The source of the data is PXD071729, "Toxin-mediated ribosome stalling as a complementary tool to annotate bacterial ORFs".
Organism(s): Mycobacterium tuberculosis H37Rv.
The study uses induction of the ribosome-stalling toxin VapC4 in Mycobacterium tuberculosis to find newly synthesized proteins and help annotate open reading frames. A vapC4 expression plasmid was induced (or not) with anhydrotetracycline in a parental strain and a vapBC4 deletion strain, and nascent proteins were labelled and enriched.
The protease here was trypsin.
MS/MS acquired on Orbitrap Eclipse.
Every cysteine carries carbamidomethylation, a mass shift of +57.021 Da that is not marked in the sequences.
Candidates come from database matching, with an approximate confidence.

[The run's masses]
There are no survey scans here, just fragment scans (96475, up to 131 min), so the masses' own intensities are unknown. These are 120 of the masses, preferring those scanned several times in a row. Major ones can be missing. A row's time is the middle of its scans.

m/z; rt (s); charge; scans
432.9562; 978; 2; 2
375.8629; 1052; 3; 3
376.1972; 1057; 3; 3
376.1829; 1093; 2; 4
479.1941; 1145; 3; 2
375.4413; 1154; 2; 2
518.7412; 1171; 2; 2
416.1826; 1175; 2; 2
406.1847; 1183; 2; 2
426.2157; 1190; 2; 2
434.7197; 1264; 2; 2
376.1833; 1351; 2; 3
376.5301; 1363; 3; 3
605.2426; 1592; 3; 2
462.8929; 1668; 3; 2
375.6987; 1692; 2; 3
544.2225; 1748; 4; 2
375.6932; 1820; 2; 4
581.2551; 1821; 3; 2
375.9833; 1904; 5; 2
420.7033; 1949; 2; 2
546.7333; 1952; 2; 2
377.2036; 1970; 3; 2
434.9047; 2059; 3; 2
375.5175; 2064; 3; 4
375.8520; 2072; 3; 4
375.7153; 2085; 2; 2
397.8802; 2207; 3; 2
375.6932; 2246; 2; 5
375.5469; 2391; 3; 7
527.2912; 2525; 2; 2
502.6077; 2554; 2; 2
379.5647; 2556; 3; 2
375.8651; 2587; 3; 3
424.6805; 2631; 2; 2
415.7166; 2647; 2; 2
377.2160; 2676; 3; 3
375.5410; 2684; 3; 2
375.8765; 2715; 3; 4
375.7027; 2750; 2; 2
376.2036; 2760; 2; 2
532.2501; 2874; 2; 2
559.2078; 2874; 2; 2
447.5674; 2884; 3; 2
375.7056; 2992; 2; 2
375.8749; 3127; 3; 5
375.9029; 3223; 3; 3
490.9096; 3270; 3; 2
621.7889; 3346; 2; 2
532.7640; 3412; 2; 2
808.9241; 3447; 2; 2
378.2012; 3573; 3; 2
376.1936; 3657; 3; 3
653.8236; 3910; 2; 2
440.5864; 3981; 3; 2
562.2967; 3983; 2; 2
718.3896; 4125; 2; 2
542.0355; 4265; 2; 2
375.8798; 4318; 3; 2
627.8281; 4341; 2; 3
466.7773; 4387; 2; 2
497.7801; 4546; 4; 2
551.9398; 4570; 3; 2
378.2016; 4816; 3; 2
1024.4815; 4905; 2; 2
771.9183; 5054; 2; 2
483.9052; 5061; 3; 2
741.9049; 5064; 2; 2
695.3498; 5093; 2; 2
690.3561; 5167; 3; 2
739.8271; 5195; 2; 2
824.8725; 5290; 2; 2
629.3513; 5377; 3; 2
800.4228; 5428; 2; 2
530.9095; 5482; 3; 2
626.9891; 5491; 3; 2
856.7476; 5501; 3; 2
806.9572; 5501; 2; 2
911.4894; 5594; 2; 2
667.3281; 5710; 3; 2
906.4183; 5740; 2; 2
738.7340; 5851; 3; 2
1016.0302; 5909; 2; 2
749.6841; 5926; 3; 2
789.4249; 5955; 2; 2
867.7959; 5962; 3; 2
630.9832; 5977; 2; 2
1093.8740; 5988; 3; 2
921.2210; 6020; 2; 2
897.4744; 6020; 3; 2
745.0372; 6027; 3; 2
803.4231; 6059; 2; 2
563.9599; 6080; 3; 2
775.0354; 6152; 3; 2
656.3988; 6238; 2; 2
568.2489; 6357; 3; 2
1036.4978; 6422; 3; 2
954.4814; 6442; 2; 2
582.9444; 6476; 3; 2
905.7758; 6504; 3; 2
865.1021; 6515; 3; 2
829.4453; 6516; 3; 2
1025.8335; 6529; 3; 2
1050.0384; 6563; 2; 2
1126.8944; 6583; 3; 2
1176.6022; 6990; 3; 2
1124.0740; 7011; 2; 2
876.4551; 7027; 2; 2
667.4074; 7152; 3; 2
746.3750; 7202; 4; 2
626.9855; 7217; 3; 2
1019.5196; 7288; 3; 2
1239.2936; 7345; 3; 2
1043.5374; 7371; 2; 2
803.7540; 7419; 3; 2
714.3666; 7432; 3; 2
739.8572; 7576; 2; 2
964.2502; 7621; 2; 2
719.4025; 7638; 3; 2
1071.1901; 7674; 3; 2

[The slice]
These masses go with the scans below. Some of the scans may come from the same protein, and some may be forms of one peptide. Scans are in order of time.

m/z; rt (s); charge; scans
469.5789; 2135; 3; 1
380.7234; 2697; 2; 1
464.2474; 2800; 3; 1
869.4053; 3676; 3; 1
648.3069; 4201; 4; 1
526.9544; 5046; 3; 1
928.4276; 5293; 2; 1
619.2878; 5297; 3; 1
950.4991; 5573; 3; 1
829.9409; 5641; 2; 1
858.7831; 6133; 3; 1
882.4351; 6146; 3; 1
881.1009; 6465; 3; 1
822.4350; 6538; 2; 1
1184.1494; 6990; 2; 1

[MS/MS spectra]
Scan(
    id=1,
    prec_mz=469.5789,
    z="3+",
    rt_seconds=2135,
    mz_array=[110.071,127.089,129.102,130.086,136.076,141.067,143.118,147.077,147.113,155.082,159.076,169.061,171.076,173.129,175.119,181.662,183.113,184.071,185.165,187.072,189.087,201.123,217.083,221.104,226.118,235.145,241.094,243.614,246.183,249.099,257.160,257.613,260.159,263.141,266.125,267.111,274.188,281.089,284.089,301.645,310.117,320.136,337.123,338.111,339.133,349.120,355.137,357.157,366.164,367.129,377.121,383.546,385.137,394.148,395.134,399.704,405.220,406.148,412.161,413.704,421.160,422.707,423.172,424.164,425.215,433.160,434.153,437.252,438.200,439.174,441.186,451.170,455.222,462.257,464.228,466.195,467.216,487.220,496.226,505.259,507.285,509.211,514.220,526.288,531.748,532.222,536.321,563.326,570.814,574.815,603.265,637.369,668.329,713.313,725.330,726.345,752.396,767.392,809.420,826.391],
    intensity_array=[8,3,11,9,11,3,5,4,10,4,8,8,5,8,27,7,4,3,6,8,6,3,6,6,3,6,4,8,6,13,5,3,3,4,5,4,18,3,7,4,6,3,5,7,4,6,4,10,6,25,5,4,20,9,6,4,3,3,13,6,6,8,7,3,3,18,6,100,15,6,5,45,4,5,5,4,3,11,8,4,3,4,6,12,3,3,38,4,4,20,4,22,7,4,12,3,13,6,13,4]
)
Ion assignments: 110.07 immonium H; 129.10 y1-H2O; 130.09 y1-NH3; 147.11 y1; 173.13 y3++; 246.18 y2; 249.10 b2-H2O; 257.61 b5-H2O++; 267.11 b2; 320.14 b3-H2O; 357.16 b7-H2O++; 366.16 b7++; 413.70 b8-H2O++; 422.71 b8++; 487.22 b9-H2O++; 496.23 b9++; 514.22 b5-H2O; 531.75 b10++; 532.22 b5; 563.33 y5; 570.81 y11++; 603.27 b6; 713.31 b7-H2O; 826.39 b8-H2O
Ranking:
* EHAGHAQLM(+15.99)AVVK	99%
Source protein: Alanine racemase (alr, P9WQA9)
Probably co-isolated: EGDTVYVR (2+), giving 175.12 y1; 187.07 b2; 274.19 y2; 437.25 y3; 536.32 y4; 637.37 y5; 752.40 y6; 809.42 y7

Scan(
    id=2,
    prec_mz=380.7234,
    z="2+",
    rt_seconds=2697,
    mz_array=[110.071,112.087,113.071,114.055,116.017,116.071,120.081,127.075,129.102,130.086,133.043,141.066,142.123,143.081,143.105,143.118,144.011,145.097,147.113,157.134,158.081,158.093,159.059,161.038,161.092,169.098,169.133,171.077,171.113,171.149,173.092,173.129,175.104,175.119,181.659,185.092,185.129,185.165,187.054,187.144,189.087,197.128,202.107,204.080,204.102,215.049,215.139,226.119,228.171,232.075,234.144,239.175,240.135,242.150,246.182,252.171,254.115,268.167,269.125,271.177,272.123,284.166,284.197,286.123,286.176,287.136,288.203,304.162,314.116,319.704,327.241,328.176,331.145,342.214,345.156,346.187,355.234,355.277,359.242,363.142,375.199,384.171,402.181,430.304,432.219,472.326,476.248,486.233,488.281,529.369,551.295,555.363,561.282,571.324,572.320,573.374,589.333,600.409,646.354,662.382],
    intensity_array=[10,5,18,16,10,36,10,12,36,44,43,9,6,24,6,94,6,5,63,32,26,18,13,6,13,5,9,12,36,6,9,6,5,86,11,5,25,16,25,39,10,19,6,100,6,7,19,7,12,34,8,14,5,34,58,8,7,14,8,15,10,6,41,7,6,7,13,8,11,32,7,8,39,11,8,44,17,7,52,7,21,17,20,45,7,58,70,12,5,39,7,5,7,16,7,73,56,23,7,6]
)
Ion assignments: 129.10 y1-H2O; 130.09 y1-NH3; 133.04 a1; 147.11 y1; 204.08 a2; 228.17 y2-H2O; 232.08 b2; 242.15 AVA internal; 246.18 y2; 284.20 VAL internal; 331.15 b3; 355.23 AVAL internal; 384.17 b4-H2O; 402.18 b4; 430.30 y4; 529.37 y5; 600.41 y6
Ranking:
* CAVALVK	99%
Source protein: Alanine racemase (alr, P9WQA9)

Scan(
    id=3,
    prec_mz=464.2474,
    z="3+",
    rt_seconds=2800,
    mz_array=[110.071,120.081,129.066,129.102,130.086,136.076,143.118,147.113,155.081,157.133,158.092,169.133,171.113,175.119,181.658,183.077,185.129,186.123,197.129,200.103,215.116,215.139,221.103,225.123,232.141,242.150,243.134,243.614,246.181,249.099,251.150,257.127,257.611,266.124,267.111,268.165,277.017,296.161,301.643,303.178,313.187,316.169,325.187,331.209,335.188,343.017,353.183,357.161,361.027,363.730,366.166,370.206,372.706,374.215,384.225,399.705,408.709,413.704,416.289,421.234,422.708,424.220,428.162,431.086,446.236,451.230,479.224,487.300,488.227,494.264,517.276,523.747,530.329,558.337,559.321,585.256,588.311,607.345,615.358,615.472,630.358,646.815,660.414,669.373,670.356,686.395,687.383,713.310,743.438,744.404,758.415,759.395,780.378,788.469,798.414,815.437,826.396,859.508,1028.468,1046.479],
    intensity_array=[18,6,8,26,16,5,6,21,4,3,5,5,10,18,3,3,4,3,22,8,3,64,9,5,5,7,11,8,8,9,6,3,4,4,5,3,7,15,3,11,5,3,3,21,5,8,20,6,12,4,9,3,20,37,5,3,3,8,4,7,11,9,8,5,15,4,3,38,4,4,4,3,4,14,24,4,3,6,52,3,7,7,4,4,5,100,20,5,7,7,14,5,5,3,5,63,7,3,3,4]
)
Against scan 1, this peptide measures about 15.99 Da lighter. Shared peaks include scan 1's b2, b7++, b8++, y1 and y2. Shifted by that mass, divided by the ion's charge: that scan's b9++ to 488.23, b10++ to 523.75.
Ion assignments: 110.07 immonium H; 129.10 y1-H2O; 130.09 y1-NH3; 147.11 y1; 246.18 y2; 249.10 b2-H2O; 257.61 b5-H2O++; 267.11 b2; 357.16 b7-H2O++; 366.17 b7++; 413.70 b8-H2O++; 416.29 y4; 421.23 y12+++; 422.71 b8++; 479.22 b9-H2O++; 488.23 b9++; 523.75 b10++; 585.26 b6-H2O; 660.41 y6; 713.31 b7-H2O; 788.47 y7; 826.40 b8-H2O; 859.51 y8; 1028.47 b10-H2O; 1046.48 b10
Ranking:
* EHAGHAQLMAVVK	99%
Source protein: Alanine racemase (alr, P9WQA9)

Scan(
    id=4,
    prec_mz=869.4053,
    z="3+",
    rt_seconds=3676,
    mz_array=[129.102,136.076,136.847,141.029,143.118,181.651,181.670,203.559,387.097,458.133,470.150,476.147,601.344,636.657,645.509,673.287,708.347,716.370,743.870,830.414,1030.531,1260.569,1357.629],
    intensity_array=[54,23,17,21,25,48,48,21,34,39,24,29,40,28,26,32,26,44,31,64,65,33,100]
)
Ion assignments: 136.08 immonium Y; 143.12 a2; 601.34 y5; 673.29 b6; 716.37 y6; 830.41 y7; 1030.53 y9; 1357.63 y12
Ranking:
* GLMSHM(+15.99)VYADKPDDSINDVQAQR	45%
* GLM(+15.99)SHMVYADKPDDSINDVQAQR	40%
Source protein: Alanine racemase (alr, P9WQA9)

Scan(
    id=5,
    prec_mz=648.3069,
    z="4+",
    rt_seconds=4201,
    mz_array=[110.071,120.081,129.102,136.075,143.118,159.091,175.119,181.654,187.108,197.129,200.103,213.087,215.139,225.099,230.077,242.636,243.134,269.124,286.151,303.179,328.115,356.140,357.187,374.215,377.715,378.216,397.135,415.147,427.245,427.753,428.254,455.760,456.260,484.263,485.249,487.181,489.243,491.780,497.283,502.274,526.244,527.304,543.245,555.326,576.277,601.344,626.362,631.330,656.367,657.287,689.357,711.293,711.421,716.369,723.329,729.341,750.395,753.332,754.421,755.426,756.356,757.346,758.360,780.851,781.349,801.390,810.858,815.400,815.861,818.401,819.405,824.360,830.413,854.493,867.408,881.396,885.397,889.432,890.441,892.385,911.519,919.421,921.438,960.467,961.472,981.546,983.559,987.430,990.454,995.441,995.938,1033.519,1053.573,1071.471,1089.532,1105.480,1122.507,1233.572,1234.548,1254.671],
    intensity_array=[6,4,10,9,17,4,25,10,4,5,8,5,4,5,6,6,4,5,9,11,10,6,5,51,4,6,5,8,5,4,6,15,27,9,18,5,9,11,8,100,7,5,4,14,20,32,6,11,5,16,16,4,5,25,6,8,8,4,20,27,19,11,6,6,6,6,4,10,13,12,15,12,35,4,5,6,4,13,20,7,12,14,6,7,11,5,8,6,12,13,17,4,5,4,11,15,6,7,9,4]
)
Ion assignments: 110.07 immonium H; 136.08 immonium Y; 143.12 a2; 175.12 y1; 200.10 QA internal; 213.09 PD internal; 225.10 SH internal; 230.08 ND internal; 286.15 y2-NH3; 303.18 y2; 328.12 PDD internal; 356.14 MSH internal; 357.19 y3-NH3; 374.22 y3; 415.15 PDDS internal; 484.26 y4-H2O; 485.25 y4-NH3; 487.18 MSHM internal; 502.27 y4; 526.24 b5; 601.34 y5; 657.29 b6; 716.37 y6; 723.33 b13++; 756.36 b7; 780.85 b14++; 781.35 b14++ iso1; 824.36 b15++; 830.41 y7; 919.42 b8; 990.45 b9; 995.44 b18++; 995.94 b18++ iso1; 1105.48 b10; 1233.57 b11
Ranking:
* GLMSHMVYADKPDDSINDVQAQR	99%
Source protein: Alanine racemase (alr, P9WQA9)
Probably co-isolated: RGEIVAQVGAAAELSDAQR (3+), giving 456.26 b4; 489.24 y4; 555.33 b5; 576.28 y5; 626.36 b6; 689.36 y6; 754.42 b7; 818.40 y7; 889.43 y8; 981.55 b10

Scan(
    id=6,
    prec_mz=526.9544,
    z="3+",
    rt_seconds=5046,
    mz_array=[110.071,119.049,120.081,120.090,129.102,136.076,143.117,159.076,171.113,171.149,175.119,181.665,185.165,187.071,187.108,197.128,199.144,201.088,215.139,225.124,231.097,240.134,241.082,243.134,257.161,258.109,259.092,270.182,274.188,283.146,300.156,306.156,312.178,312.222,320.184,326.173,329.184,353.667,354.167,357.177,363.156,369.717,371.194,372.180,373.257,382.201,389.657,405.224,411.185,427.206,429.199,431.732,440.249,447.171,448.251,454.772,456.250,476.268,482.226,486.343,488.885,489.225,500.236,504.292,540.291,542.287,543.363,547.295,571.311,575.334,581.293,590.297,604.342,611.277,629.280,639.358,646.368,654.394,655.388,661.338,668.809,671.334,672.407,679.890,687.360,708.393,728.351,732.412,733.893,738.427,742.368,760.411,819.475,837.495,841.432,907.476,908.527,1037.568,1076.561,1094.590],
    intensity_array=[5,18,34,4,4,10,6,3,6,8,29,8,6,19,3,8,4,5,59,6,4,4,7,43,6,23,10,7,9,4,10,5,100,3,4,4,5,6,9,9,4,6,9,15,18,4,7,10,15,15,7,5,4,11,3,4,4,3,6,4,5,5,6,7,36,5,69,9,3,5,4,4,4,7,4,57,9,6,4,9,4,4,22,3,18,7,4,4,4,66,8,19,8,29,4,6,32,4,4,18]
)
Ion assignments: 110.07 immonium H; 143.12 LG-CO internal; 159.08 GE-CO internal; 171.11 LG internal; 171.15 VV-CO internal; 175.12 y1; 187.07 GE internal; 199.14 VV internal; 201.09 EA internal; 215.14 a2; 225.12 b2-H2O; 231.10 EE-CO internal; 241.08 EE-H2O internal; 243.13 b2; 258.11 GEA internal; 259.09 EE internal; 270.18 AVV internal; 300.16 ELG internal; 312.18 y2; 320.18 y5++; 354.17 b3-H2O; 357.18 GEAV internal; 369.72 y6++; 371.19 LGEA internal; 372.18 b3; 427.21 y3; 429.20 EELG internal; 454.77 y8++; 540.29 y4; 542.29 b5; 604.34 y11++; 639.36 y5; 671.33 b6; 738.43 y6; 742.37 b7; 819.48 y7-H2O; 837.50 y7; 841.43 b8; 908.53 y8; 1037.57 y9; 1094.59 y10
Ranking:
* IEELGEAVVVIDHR	99%
Source protein: Iron-sulfur cluster assembly SufBD family protein Rv1462 (Rv1462, P9WFP5) (or a close relative)
Probably co-isolated: VPAHVAANFEGLVVR (3+), giving 197.13 b2; 274.19 y2; 373.26 y3; 405.22 b4; 486.34 y4; 504.29 b5; 543.36 y5; 575.33 b6; 646.37 b7; 672.41 y6; 760.41 b8; 907.48 b9

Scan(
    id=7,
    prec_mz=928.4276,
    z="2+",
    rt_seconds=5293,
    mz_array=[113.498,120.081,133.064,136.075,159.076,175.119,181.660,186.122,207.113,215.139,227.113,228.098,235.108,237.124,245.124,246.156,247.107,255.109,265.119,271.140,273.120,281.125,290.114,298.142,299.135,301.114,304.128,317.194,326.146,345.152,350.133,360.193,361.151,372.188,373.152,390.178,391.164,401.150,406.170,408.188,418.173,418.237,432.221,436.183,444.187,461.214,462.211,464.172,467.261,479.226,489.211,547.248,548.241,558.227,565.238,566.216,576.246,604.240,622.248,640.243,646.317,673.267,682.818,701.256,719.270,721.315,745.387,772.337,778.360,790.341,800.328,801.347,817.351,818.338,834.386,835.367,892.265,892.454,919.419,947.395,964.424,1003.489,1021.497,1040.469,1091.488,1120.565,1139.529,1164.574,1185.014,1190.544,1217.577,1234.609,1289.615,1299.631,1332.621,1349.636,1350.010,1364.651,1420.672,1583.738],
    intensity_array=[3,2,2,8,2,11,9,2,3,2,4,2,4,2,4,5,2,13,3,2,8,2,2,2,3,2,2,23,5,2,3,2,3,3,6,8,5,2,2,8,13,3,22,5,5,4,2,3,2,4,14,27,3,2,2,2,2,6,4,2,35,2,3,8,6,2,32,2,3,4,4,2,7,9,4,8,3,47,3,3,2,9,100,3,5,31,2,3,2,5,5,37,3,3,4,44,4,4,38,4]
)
Ion assignments: 120.08 immonium F; 136.08 immonium Y; 159.08 GT internal; 175.12 y1; 207.11 YA-CO internal; 235.11 YA internal; 237.12 TY-CO internal; 245.12 a4; 246.16 y2; 247.11 TY-H2O internal; 255.11 b4-H2O; 265.12 TY internal; 273.12 b4; 301.11 ADN internal; 317.19 y3; 350.13 YAD internal; 408.19 a5; 418.17 b5-H2O; 432.22 y4; 436.18 b5; 489.21 b6-H2O; 547.25 y5; 604.24 b7-H2O; 622.25 b7; 646.32 y6; 719.27 b8-NH3; 745.39 y7; 817.35 b9-H2O; 818.34 b9-NH3; 834.39 y15-NH3++; 835.37 b9; 892.45 y8; 919.42 prec-H2O++; 1003.49 y9-H2O; 1021.50 y9; 1120.57 y10; 1217.58 y11-NH3; 1234.61 y11; 1332.62 y12-NH3; 1349.64 y12; 1420.67 y13; 1583.74 y14
Ranking:
* GGGTYADNVEFVVDDAAR	99%
Source protein: Iron-sulfur cluster assembly SufBD family protein Rv1462 (Rv1462, P9WFP5) (or a close relative)

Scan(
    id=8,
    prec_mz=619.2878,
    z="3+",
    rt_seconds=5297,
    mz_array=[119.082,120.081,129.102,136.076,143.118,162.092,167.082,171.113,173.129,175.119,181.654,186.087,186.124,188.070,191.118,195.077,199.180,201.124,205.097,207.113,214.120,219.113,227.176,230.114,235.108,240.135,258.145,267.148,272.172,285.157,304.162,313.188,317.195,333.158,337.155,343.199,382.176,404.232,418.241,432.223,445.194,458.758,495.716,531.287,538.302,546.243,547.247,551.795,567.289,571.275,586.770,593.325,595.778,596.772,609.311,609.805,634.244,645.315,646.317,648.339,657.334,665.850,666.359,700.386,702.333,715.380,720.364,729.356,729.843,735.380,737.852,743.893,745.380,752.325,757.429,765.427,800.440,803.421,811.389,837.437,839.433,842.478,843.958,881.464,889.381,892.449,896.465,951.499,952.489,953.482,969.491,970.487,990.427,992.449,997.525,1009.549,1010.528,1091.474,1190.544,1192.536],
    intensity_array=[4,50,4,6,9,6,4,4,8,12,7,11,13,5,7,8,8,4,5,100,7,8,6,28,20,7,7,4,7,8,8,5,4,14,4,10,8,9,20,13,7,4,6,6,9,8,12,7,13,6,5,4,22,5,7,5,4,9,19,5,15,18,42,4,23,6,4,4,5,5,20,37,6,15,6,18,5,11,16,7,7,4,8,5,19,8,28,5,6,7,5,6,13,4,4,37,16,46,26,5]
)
Same neutral mass as scan 7, at another charge and at about the same time. Shared peaks include that scan's y1, y3, y4, y5, y6, y7 and y8.
Ion assignments: 120.08 immonium F; 136.08 immonium Y; 175.12 y1; 317.20 y3; 432.22 y4; 547.25 y5; 646.32 y6; 702.33 y13-NH3++; 745.38 y7; 892.45 y8; 1192.54 b12-H2O
Ranking:
* GGGTYADNVEFVVDDAAR	90%
Source protein: Iron-sulfur cluster assembly SufBD family protein Rv1462 (Rv1462, P9WFP5) (or a close relative)
Probably co-isolated: TQLMVVSFTGR (2+), giving 230.11 b2; 343.20 b3; 567.29 y5; 666.36 y6; 765.43 y7; 896.47 y8; 1009.55 y9

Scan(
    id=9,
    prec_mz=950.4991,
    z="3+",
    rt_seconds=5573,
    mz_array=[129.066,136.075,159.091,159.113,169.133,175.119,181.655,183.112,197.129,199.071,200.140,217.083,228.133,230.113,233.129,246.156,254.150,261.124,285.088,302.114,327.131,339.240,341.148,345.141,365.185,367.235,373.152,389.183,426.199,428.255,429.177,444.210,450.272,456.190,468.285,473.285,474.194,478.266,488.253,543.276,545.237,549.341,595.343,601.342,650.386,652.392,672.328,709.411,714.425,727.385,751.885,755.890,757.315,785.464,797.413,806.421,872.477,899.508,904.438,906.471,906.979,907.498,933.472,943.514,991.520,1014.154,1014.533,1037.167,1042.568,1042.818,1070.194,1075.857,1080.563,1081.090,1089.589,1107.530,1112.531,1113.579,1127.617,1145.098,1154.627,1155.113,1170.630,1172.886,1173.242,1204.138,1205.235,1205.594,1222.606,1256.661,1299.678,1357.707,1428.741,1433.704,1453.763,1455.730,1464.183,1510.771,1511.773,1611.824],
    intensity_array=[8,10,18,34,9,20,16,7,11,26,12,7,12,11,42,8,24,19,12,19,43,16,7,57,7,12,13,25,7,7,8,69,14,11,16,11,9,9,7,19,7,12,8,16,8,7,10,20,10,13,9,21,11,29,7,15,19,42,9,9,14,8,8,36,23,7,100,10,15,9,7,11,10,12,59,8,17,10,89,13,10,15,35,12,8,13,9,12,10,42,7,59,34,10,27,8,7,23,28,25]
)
Ion assignments: 136.08 immonium Y; 175.12 y1; 199.07 b2-H2O; 217.08 b2; 228.13 GAV internal; 254.15 PVG internal; 327.13 b3-H2O; 341.15 GPGE internal; 345.14 b3; 367.24 PVGI internal; 426.20 b4-H2O; 444.21 b4; 468.29 PVGIT internal; 543.28 b5; 652.39 y5; 672.33 b6; 709.41 y6; 727.39 y14++; 755.89 y15++; 797.41 y16-H2O++; 806.42 y16++; 872.48 y7; 906.47 y18++; 906.98 y18++ iso1; 943.51 y8; 991.52 y20++; 1042.57 y9; 1080.56 y22-H2O++; 1081.09 y22-NH3++; 1089.59 y22++; 1145.10 y23-H2O++; 1170.63 y11; 1299.68 y12; 1453.76 y14; 1510.77 y15; 1511.77 y15 iso1; 1611.82 y16
Ranking:
* DTQVVEPVGITVTGPGEGAVAYGHLQVR	99%
Source protein: Iron-sulfur cluster assembly SufBD family protein Rv1462 (Rv1462, P9WFP5) (or a close relative)

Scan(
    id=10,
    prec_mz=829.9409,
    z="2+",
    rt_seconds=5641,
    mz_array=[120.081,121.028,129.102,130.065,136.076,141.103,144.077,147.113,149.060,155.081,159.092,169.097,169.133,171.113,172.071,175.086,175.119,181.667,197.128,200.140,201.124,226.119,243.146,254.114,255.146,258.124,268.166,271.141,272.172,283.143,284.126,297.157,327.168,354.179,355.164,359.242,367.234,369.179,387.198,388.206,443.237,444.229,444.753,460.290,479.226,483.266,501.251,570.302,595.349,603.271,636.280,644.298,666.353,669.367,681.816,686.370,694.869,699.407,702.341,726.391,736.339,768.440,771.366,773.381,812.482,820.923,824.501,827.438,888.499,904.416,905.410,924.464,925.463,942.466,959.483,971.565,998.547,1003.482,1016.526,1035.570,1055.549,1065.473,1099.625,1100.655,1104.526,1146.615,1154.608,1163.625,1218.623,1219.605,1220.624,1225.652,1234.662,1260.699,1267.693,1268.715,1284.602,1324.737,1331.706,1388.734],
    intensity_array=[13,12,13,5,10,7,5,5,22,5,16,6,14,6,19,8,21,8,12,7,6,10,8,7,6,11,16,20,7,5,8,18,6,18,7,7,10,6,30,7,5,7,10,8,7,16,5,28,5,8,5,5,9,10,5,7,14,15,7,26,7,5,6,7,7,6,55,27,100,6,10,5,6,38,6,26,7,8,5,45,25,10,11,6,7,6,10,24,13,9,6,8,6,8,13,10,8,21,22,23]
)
Ion assignments: 120.08 immonium F; 144.08 a2; 172.07 b2; 175.12 y1; 226.12 GPA internal; 243.15 a3; 254.11 b3-NH3; 271.14 b3; 297.16 PAQ internal; 354.18 GPAQ internal; 359.24 y3; 444.75 y8++; 460.29 y4; 479.23 b6-NH3; 666.35 y12++; 694.87 y13++; 820.92 prec-H2O++; 824.50 y8-CH4SO; 888.50 y8; 971.57 y9-CH4SO; 1035.57 y9; 1099.63 y10-CH4SO; 1163.63 y10; 1234.66 y11; 1324.74 y13-CH4SO; 1331.71 y12; 1388.73 y13
Ranking:
* NGVGPAQFPAM(+15.99)LTALR	99%
Source protein: Alanine racemase (alr, P9WQA9)

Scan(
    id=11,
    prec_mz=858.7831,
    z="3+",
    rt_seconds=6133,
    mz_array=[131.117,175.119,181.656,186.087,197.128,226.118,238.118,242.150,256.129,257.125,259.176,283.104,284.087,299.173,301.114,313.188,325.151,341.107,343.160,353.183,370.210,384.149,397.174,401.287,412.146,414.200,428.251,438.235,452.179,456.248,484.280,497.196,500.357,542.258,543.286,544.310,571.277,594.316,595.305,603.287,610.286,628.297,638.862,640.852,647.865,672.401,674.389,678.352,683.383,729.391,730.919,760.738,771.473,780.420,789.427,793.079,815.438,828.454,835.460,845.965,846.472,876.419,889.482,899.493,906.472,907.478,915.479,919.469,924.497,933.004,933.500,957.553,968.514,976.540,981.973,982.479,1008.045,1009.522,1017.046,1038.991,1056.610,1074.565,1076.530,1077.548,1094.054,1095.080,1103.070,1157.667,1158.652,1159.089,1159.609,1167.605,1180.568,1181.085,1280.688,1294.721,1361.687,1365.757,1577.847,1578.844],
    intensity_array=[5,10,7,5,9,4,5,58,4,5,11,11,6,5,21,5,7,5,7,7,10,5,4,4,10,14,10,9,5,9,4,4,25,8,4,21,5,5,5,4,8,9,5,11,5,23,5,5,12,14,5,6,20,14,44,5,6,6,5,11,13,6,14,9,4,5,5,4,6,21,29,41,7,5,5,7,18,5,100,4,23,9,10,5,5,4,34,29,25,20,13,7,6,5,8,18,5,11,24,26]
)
Ion assignments: 175.12 y1; 186.09 QG internal; 238.12 PAS-H2O internal; 242.15 b3; 256.13 PAS internal; 299.17 LQG internal; 301.11 QGD internal; 313.19 ALQ internal; 343.16 PASS internal; 353.18 b4-NH3; 370.21 b4; 401.29 y3; 414.20 LQGD internal; 456.25 PASSL internal; 500.36 y4; 542.26 b6; 638.86 y11-H2O++; 647.87 y11++; 672.40 y6; 674.39 y12-H2O++; 683.38 y12++; 771.47 y7; 780.42 y14-H2O++; 789.43 y14++; 845.97 y15++; 846.47 y15++ iso1; 889.48 y16++; 924.50 y17-NH3++; 933.00 y17++; 933.50 y17++ iso1; 957.55 y8; 968.51 y18++; 1008.05 y19-H2O++; 1017.05 y19++; 1056.61 y9; 1074.57 y20++; 1076.53 b12-H2O; 1094.05 y21-H2O++; 1103.07 y21++; 1157.67 y10; 1294.72 y11; 1365.76 y12; 1577.85 y14; 1578.84 y14 iso1
Ranking:
* GALQGDPASSLPDAHTVWVGDVLIR	99%
Source protein: Iron-sulfur cluster assembly SufBD family protein Rv1462 (Rv1462, P9WFP5) (or a close relative)
Probably co-isolated: EQLIAGLAGLAAGEPGAGVAVGQPGSVGK (3+), giving 484.28 b4; 544.31 y6; 729.39 y8; 828.45 y9; 899.49 y10; 1280.69 y15

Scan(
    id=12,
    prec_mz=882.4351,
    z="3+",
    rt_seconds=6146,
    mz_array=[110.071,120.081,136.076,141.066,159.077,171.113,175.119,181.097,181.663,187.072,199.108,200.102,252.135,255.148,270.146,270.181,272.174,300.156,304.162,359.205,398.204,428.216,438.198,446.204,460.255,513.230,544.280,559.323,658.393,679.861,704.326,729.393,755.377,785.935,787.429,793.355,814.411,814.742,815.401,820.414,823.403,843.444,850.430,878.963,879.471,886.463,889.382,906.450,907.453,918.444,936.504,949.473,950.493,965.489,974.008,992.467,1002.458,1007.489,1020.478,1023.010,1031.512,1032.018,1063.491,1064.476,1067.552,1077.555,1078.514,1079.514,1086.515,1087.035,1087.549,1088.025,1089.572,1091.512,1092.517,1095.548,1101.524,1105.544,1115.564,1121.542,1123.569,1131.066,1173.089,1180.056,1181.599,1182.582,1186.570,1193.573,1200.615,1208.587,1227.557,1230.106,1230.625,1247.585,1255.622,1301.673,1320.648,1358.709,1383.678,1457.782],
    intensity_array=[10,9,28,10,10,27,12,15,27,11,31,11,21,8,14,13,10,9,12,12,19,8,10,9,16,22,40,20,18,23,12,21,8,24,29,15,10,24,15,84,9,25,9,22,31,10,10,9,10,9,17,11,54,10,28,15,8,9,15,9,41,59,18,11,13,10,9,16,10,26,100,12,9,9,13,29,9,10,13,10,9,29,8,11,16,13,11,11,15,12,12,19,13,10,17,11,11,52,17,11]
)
Ion assignments: 110.07 immonium H; 136.08 immonium Y; 159.08 a2; 171.11 PT-CO internal; 175.12 y1; 181.10 PT-H2O internal; 187.07 b2; 199.11 PT internal; 200.10 AQ internal; 252.14 PTA-H2O internal; 255.15 y2-NH3; 270.15 PTA internal; 270.18 LVG internal; 272.17 y2; 300.16 ADL internal; 359.21 y3; 398.20 PTAQ internal; 438.20 b5-H2O; 460.26 y4; 513.23 PTAQD internal; 544.28 y9++; 559.32 y5; 658.39 y6; 679.86 y12++; 729.39 y13++; 785.94 y14++; 787.43 y7; 820.41 y22+++; 843.44 y15++; 878.96 y16++; 879.47 y16++ iso1; 889.38 b8; 950.49 y8; 965.49 y17-NH3++; 974.01 y17++; 1023.01 y18-NH3++; 1031.51 y18++; 1032.02 y18++ iso1; 1087.04 y19-NH3++; 1087.55 y9; 1095.55 y19++; 1131.07 y20++; 1173.09 y21-NH3++; 1181.60 y21++; 1200.62 y10; 1227.56 b23-NH3++; 1230.11 y22++; 1301.67 y11; 1358.71 y12; 1457.78 y13
Ranking:
* GEPTAQDW(+3.99)ADLVGTIHYEVVTSPR	90%
Source protein: Alanine racemase (alr, P9WQA9)

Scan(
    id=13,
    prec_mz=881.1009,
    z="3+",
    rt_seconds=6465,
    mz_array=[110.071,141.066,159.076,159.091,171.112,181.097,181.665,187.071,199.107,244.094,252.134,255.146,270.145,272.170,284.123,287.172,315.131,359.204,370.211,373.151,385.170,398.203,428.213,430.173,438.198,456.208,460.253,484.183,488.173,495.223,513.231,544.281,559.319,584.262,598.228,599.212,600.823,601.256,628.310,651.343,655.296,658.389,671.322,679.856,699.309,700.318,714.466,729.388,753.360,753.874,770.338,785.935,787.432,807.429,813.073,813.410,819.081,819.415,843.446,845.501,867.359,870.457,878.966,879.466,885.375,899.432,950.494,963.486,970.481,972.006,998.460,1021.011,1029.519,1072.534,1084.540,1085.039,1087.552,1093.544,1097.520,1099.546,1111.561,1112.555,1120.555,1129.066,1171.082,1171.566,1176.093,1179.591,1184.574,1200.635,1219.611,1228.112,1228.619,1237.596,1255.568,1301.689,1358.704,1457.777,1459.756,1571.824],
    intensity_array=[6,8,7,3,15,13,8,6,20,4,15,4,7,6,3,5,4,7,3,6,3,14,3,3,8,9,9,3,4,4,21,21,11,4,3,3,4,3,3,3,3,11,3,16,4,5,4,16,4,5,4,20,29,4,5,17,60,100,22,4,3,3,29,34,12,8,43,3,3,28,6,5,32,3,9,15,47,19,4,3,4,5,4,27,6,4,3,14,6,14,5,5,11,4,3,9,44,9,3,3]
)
Compared with scan 12, the neutral mass is about 4.00 Da lighter. The peaks in common include that scan's y11, y12, y12++, y13, y13++, y14++, y15++ and y16++. Moved by the same mass, divided by the ion's charge: scan 12's b8 to 885.38, y17++ to 972.01, y18++ to 1029.52, y19++ to 1093.54, y20++ to 1129.07.
Ion assignments: 110.07 immonium H; 159.08 a2; 159.09 immonium W; 171.11 PT-CO internal; 181.10 PT-H2O internal; 187.07 b2; 199.11 PT internal; 244.09 QD internal; 252.13 PTA-H2O internal; 255.15 y2-NH3; 270.15 PTA internal; 272.17 y2; 284.12 b3; 315.13 AQD internal; 359.20 y3; 373.15 DWA internal; 385.17 b4; 398.20 PTAQ internal; 428.21 a5; 430.17 QDW internal; 438.20 b5-H2O; 456.21 b5; 460.25 y4; 513.23 PTAQD internal; 544.28 y9++; 559.32 y5; 584.26 b6; 600.82 y10++; 651.34 y11++; 658.39 y6; 679.86 y12++; 699.31 PTAQDW internal; 729.39 y13++; 785.94 y14++; 787.43 y7; 819.08 y22+++; 819.42 y22+++ iso1; 843.45 y15++; 867.36 b8-H2O; 870.46 y16-NH3++; 878.97 y16++; 879.47 y16++ iso1; 885.38 b8; 950.49 y8; 963.49 y17-NH3++; 972.01 y17++; 1021.01 y18-NH3++; 1029.52 y18++; 1084.54 y19-H2O++; 1085.04 y19-NH3++; 1087.55 y9; 1093.54 y19++; 1120.56 y20-NH3++; 1129.07 y20++; 1171.08 y21-NH3++; 1179.59 y21++; 1200.64 y10; 1219.61 y22-NH3++; 1228.11 y22++; 1228.62 y22++ iso1; 1301.69 y11; 1358.70 y12; 1457.78 y13
Ranking:
* GEPTAQDWADLVGTIHYEVVTSPR	99%
Source protein: Alanine racemase (alr, P9WQA9)

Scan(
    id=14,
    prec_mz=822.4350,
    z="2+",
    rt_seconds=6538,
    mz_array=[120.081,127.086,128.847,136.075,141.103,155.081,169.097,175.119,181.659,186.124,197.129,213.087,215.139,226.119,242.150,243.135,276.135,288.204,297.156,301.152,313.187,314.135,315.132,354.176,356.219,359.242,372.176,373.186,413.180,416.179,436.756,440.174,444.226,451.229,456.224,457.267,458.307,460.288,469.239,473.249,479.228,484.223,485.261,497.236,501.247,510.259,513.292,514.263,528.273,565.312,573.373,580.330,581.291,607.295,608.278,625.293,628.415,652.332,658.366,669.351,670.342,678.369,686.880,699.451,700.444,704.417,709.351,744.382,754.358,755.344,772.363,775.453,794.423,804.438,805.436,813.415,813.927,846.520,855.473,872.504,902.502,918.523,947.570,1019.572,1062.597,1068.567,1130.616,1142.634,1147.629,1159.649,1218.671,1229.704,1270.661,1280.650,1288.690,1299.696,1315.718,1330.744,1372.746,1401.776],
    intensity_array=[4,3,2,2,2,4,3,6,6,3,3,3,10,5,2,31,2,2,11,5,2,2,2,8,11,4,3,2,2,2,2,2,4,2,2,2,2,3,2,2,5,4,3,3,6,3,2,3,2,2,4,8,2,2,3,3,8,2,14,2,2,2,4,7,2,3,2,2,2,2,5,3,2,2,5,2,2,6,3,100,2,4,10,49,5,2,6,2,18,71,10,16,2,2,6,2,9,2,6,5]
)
Compared with scan 10, this peptide measures about 15.01 Da lighter. Shared peaks include that scan's y1, y3 and y4.
Ion assignments: 120.08 immonium F; 127.09 GP-CO internal; 141.10 PA-CO internal; 155.08 GP internal; 169.10 PA internal; 175.12 y1; 197.13 LT-H2O internal; 215.14 LT internal; 226.12 GPA internal; 276.14 QF internal; 288.20 y2; 297.16 PAQ internal; 354.18 GPAQ internal; 359.24 y3; 373.19 QFP internal; 436.76 y8++; 444.23 PAQF internal; 460.29 y4; 469.24 a6; 479.23 b6-H2O; 497.24 b6; 565.31 y10-H2O++; 573.37 y5; 625.29 b7; 658.37 y12++; 678.37 y13-NH3++; 686.88 y13++; 704.42 y6; 754.36 b8-H2O; 755.34 b8-NH3; 772.36 b8; 775.45 y7; 813.93 prec-NH3++; 855.47 y8-NH3; 872.50 y8; 1019.57 y9; 1130.62 y10-NH3; 1147.63 y10; 1218.67 y11; 1315.72 y12; 1372.75 y13
Ranking:
* N(+0.98)GVGPAQFPAMLTALR	99%
Source protein: Alanine racemase (alr, P9WQA9)

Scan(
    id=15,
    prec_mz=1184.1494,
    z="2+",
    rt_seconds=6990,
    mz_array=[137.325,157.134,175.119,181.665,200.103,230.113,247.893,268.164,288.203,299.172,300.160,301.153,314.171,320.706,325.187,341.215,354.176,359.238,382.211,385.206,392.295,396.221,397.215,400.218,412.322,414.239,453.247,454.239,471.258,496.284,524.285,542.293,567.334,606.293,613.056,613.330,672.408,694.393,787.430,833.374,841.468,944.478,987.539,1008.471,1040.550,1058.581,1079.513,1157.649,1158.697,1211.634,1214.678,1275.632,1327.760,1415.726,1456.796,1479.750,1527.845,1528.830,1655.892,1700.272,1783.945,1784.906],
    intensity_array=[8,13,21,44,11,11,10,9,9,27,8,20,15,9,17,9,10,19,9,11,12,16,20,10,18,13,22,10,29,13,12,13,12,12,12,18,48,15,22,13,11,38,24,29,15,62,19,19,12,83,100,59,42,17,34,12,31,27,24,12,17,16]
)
Ion assignments: 175.12 y1; 200.10 AQ internal; 230.11 QT internal; 288.20 y2; 299.17 b3; 301.15 AQT internal; 314.17 AEL internal; 359.24 y3; 382.21 b4-H2O; 385.21 AAEL internal; 400.22 b4; 453.25 b5-H2O; 471.26 b5; 672.41 y6; 694.39 b8-H2O; 787.43 y7; 987.54 y9; 1040.55 b12; 1058.58 y10; 1157.65 y11; 1214.68 y12; 1327.76 y13; 1456.80 y14; 1527.85 y15; 1655.89 y17; 1783.95 y19
Ranking:
* VAQTALGAGAAELGVATVDEALALR	99%
Source protein: Alanine racemase (alr, P9WQA9)

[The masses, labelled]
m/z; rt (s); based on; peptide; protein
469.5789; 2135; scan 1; EHAGHAQLM(+15.99)AVVK; alr
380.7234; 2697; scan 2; CAVALVK; alr
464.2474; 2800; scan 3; EHAGHAQLMAVVK; alr
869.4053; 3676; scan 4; GLMSHM(+15.99)VYADKPDDSINDVQAQR (site uncertain); alr
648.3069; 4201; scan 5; GLMSHMVYADKPDDSINDVQAQR; alr
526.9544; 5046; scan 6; IEELGEAVVVIDHR; Rv1462 (or a close relative)
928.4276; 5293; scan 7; GGGTYADNVEFVVDDAAR; Rv1462 (or a close relative)
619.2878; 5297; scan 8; GGGTYADNVEFVVDDAAR; Rv1462 (or a close relative)
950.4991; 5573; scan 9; DTQVVEPVGITVTGPGEGAVAYGHLQVR; Rv1462 (or a close relative)
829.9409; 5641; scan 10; NGVGPAQFPAM(+15.99)LTALR; alr
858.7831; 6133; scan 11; GALQGDPASSLPDAHTVWVGDVLIR; Rv1462 (or a close relative)
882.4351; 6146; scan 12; GEPTAQDW(+3.99)ADLVGTIHYEVVTSPR; alr
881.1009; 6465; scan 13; GEPTAQDWADLVGTIHYEVVTSPR; alr
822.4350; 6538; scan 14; N(+0.98)GVGPAQFPAMLTALR; alr
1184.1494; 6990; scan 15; VAQTALGAGAAELGVATVDEALALR; alr

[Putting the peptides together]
- Scans 1, 2, 3, 4, 5, 10, 12, 13, 14 and 15: 6 peptides of Alanine racemase (alr, P9WQA9). These scans cover residues 30-42, 53-77, 141-156, 168-190, 255-261 and 348-371 of its 384 residues.
- Scans 6, 7, 8, 9 and 11: 4 peptides of Iron-sulfur cluster assembly SufBD family protein Rv1462 (Rv1462, P9WFP5). These scans cover residues 112-171 and 262-286 of its 397 residues. Each could also come from a close relative.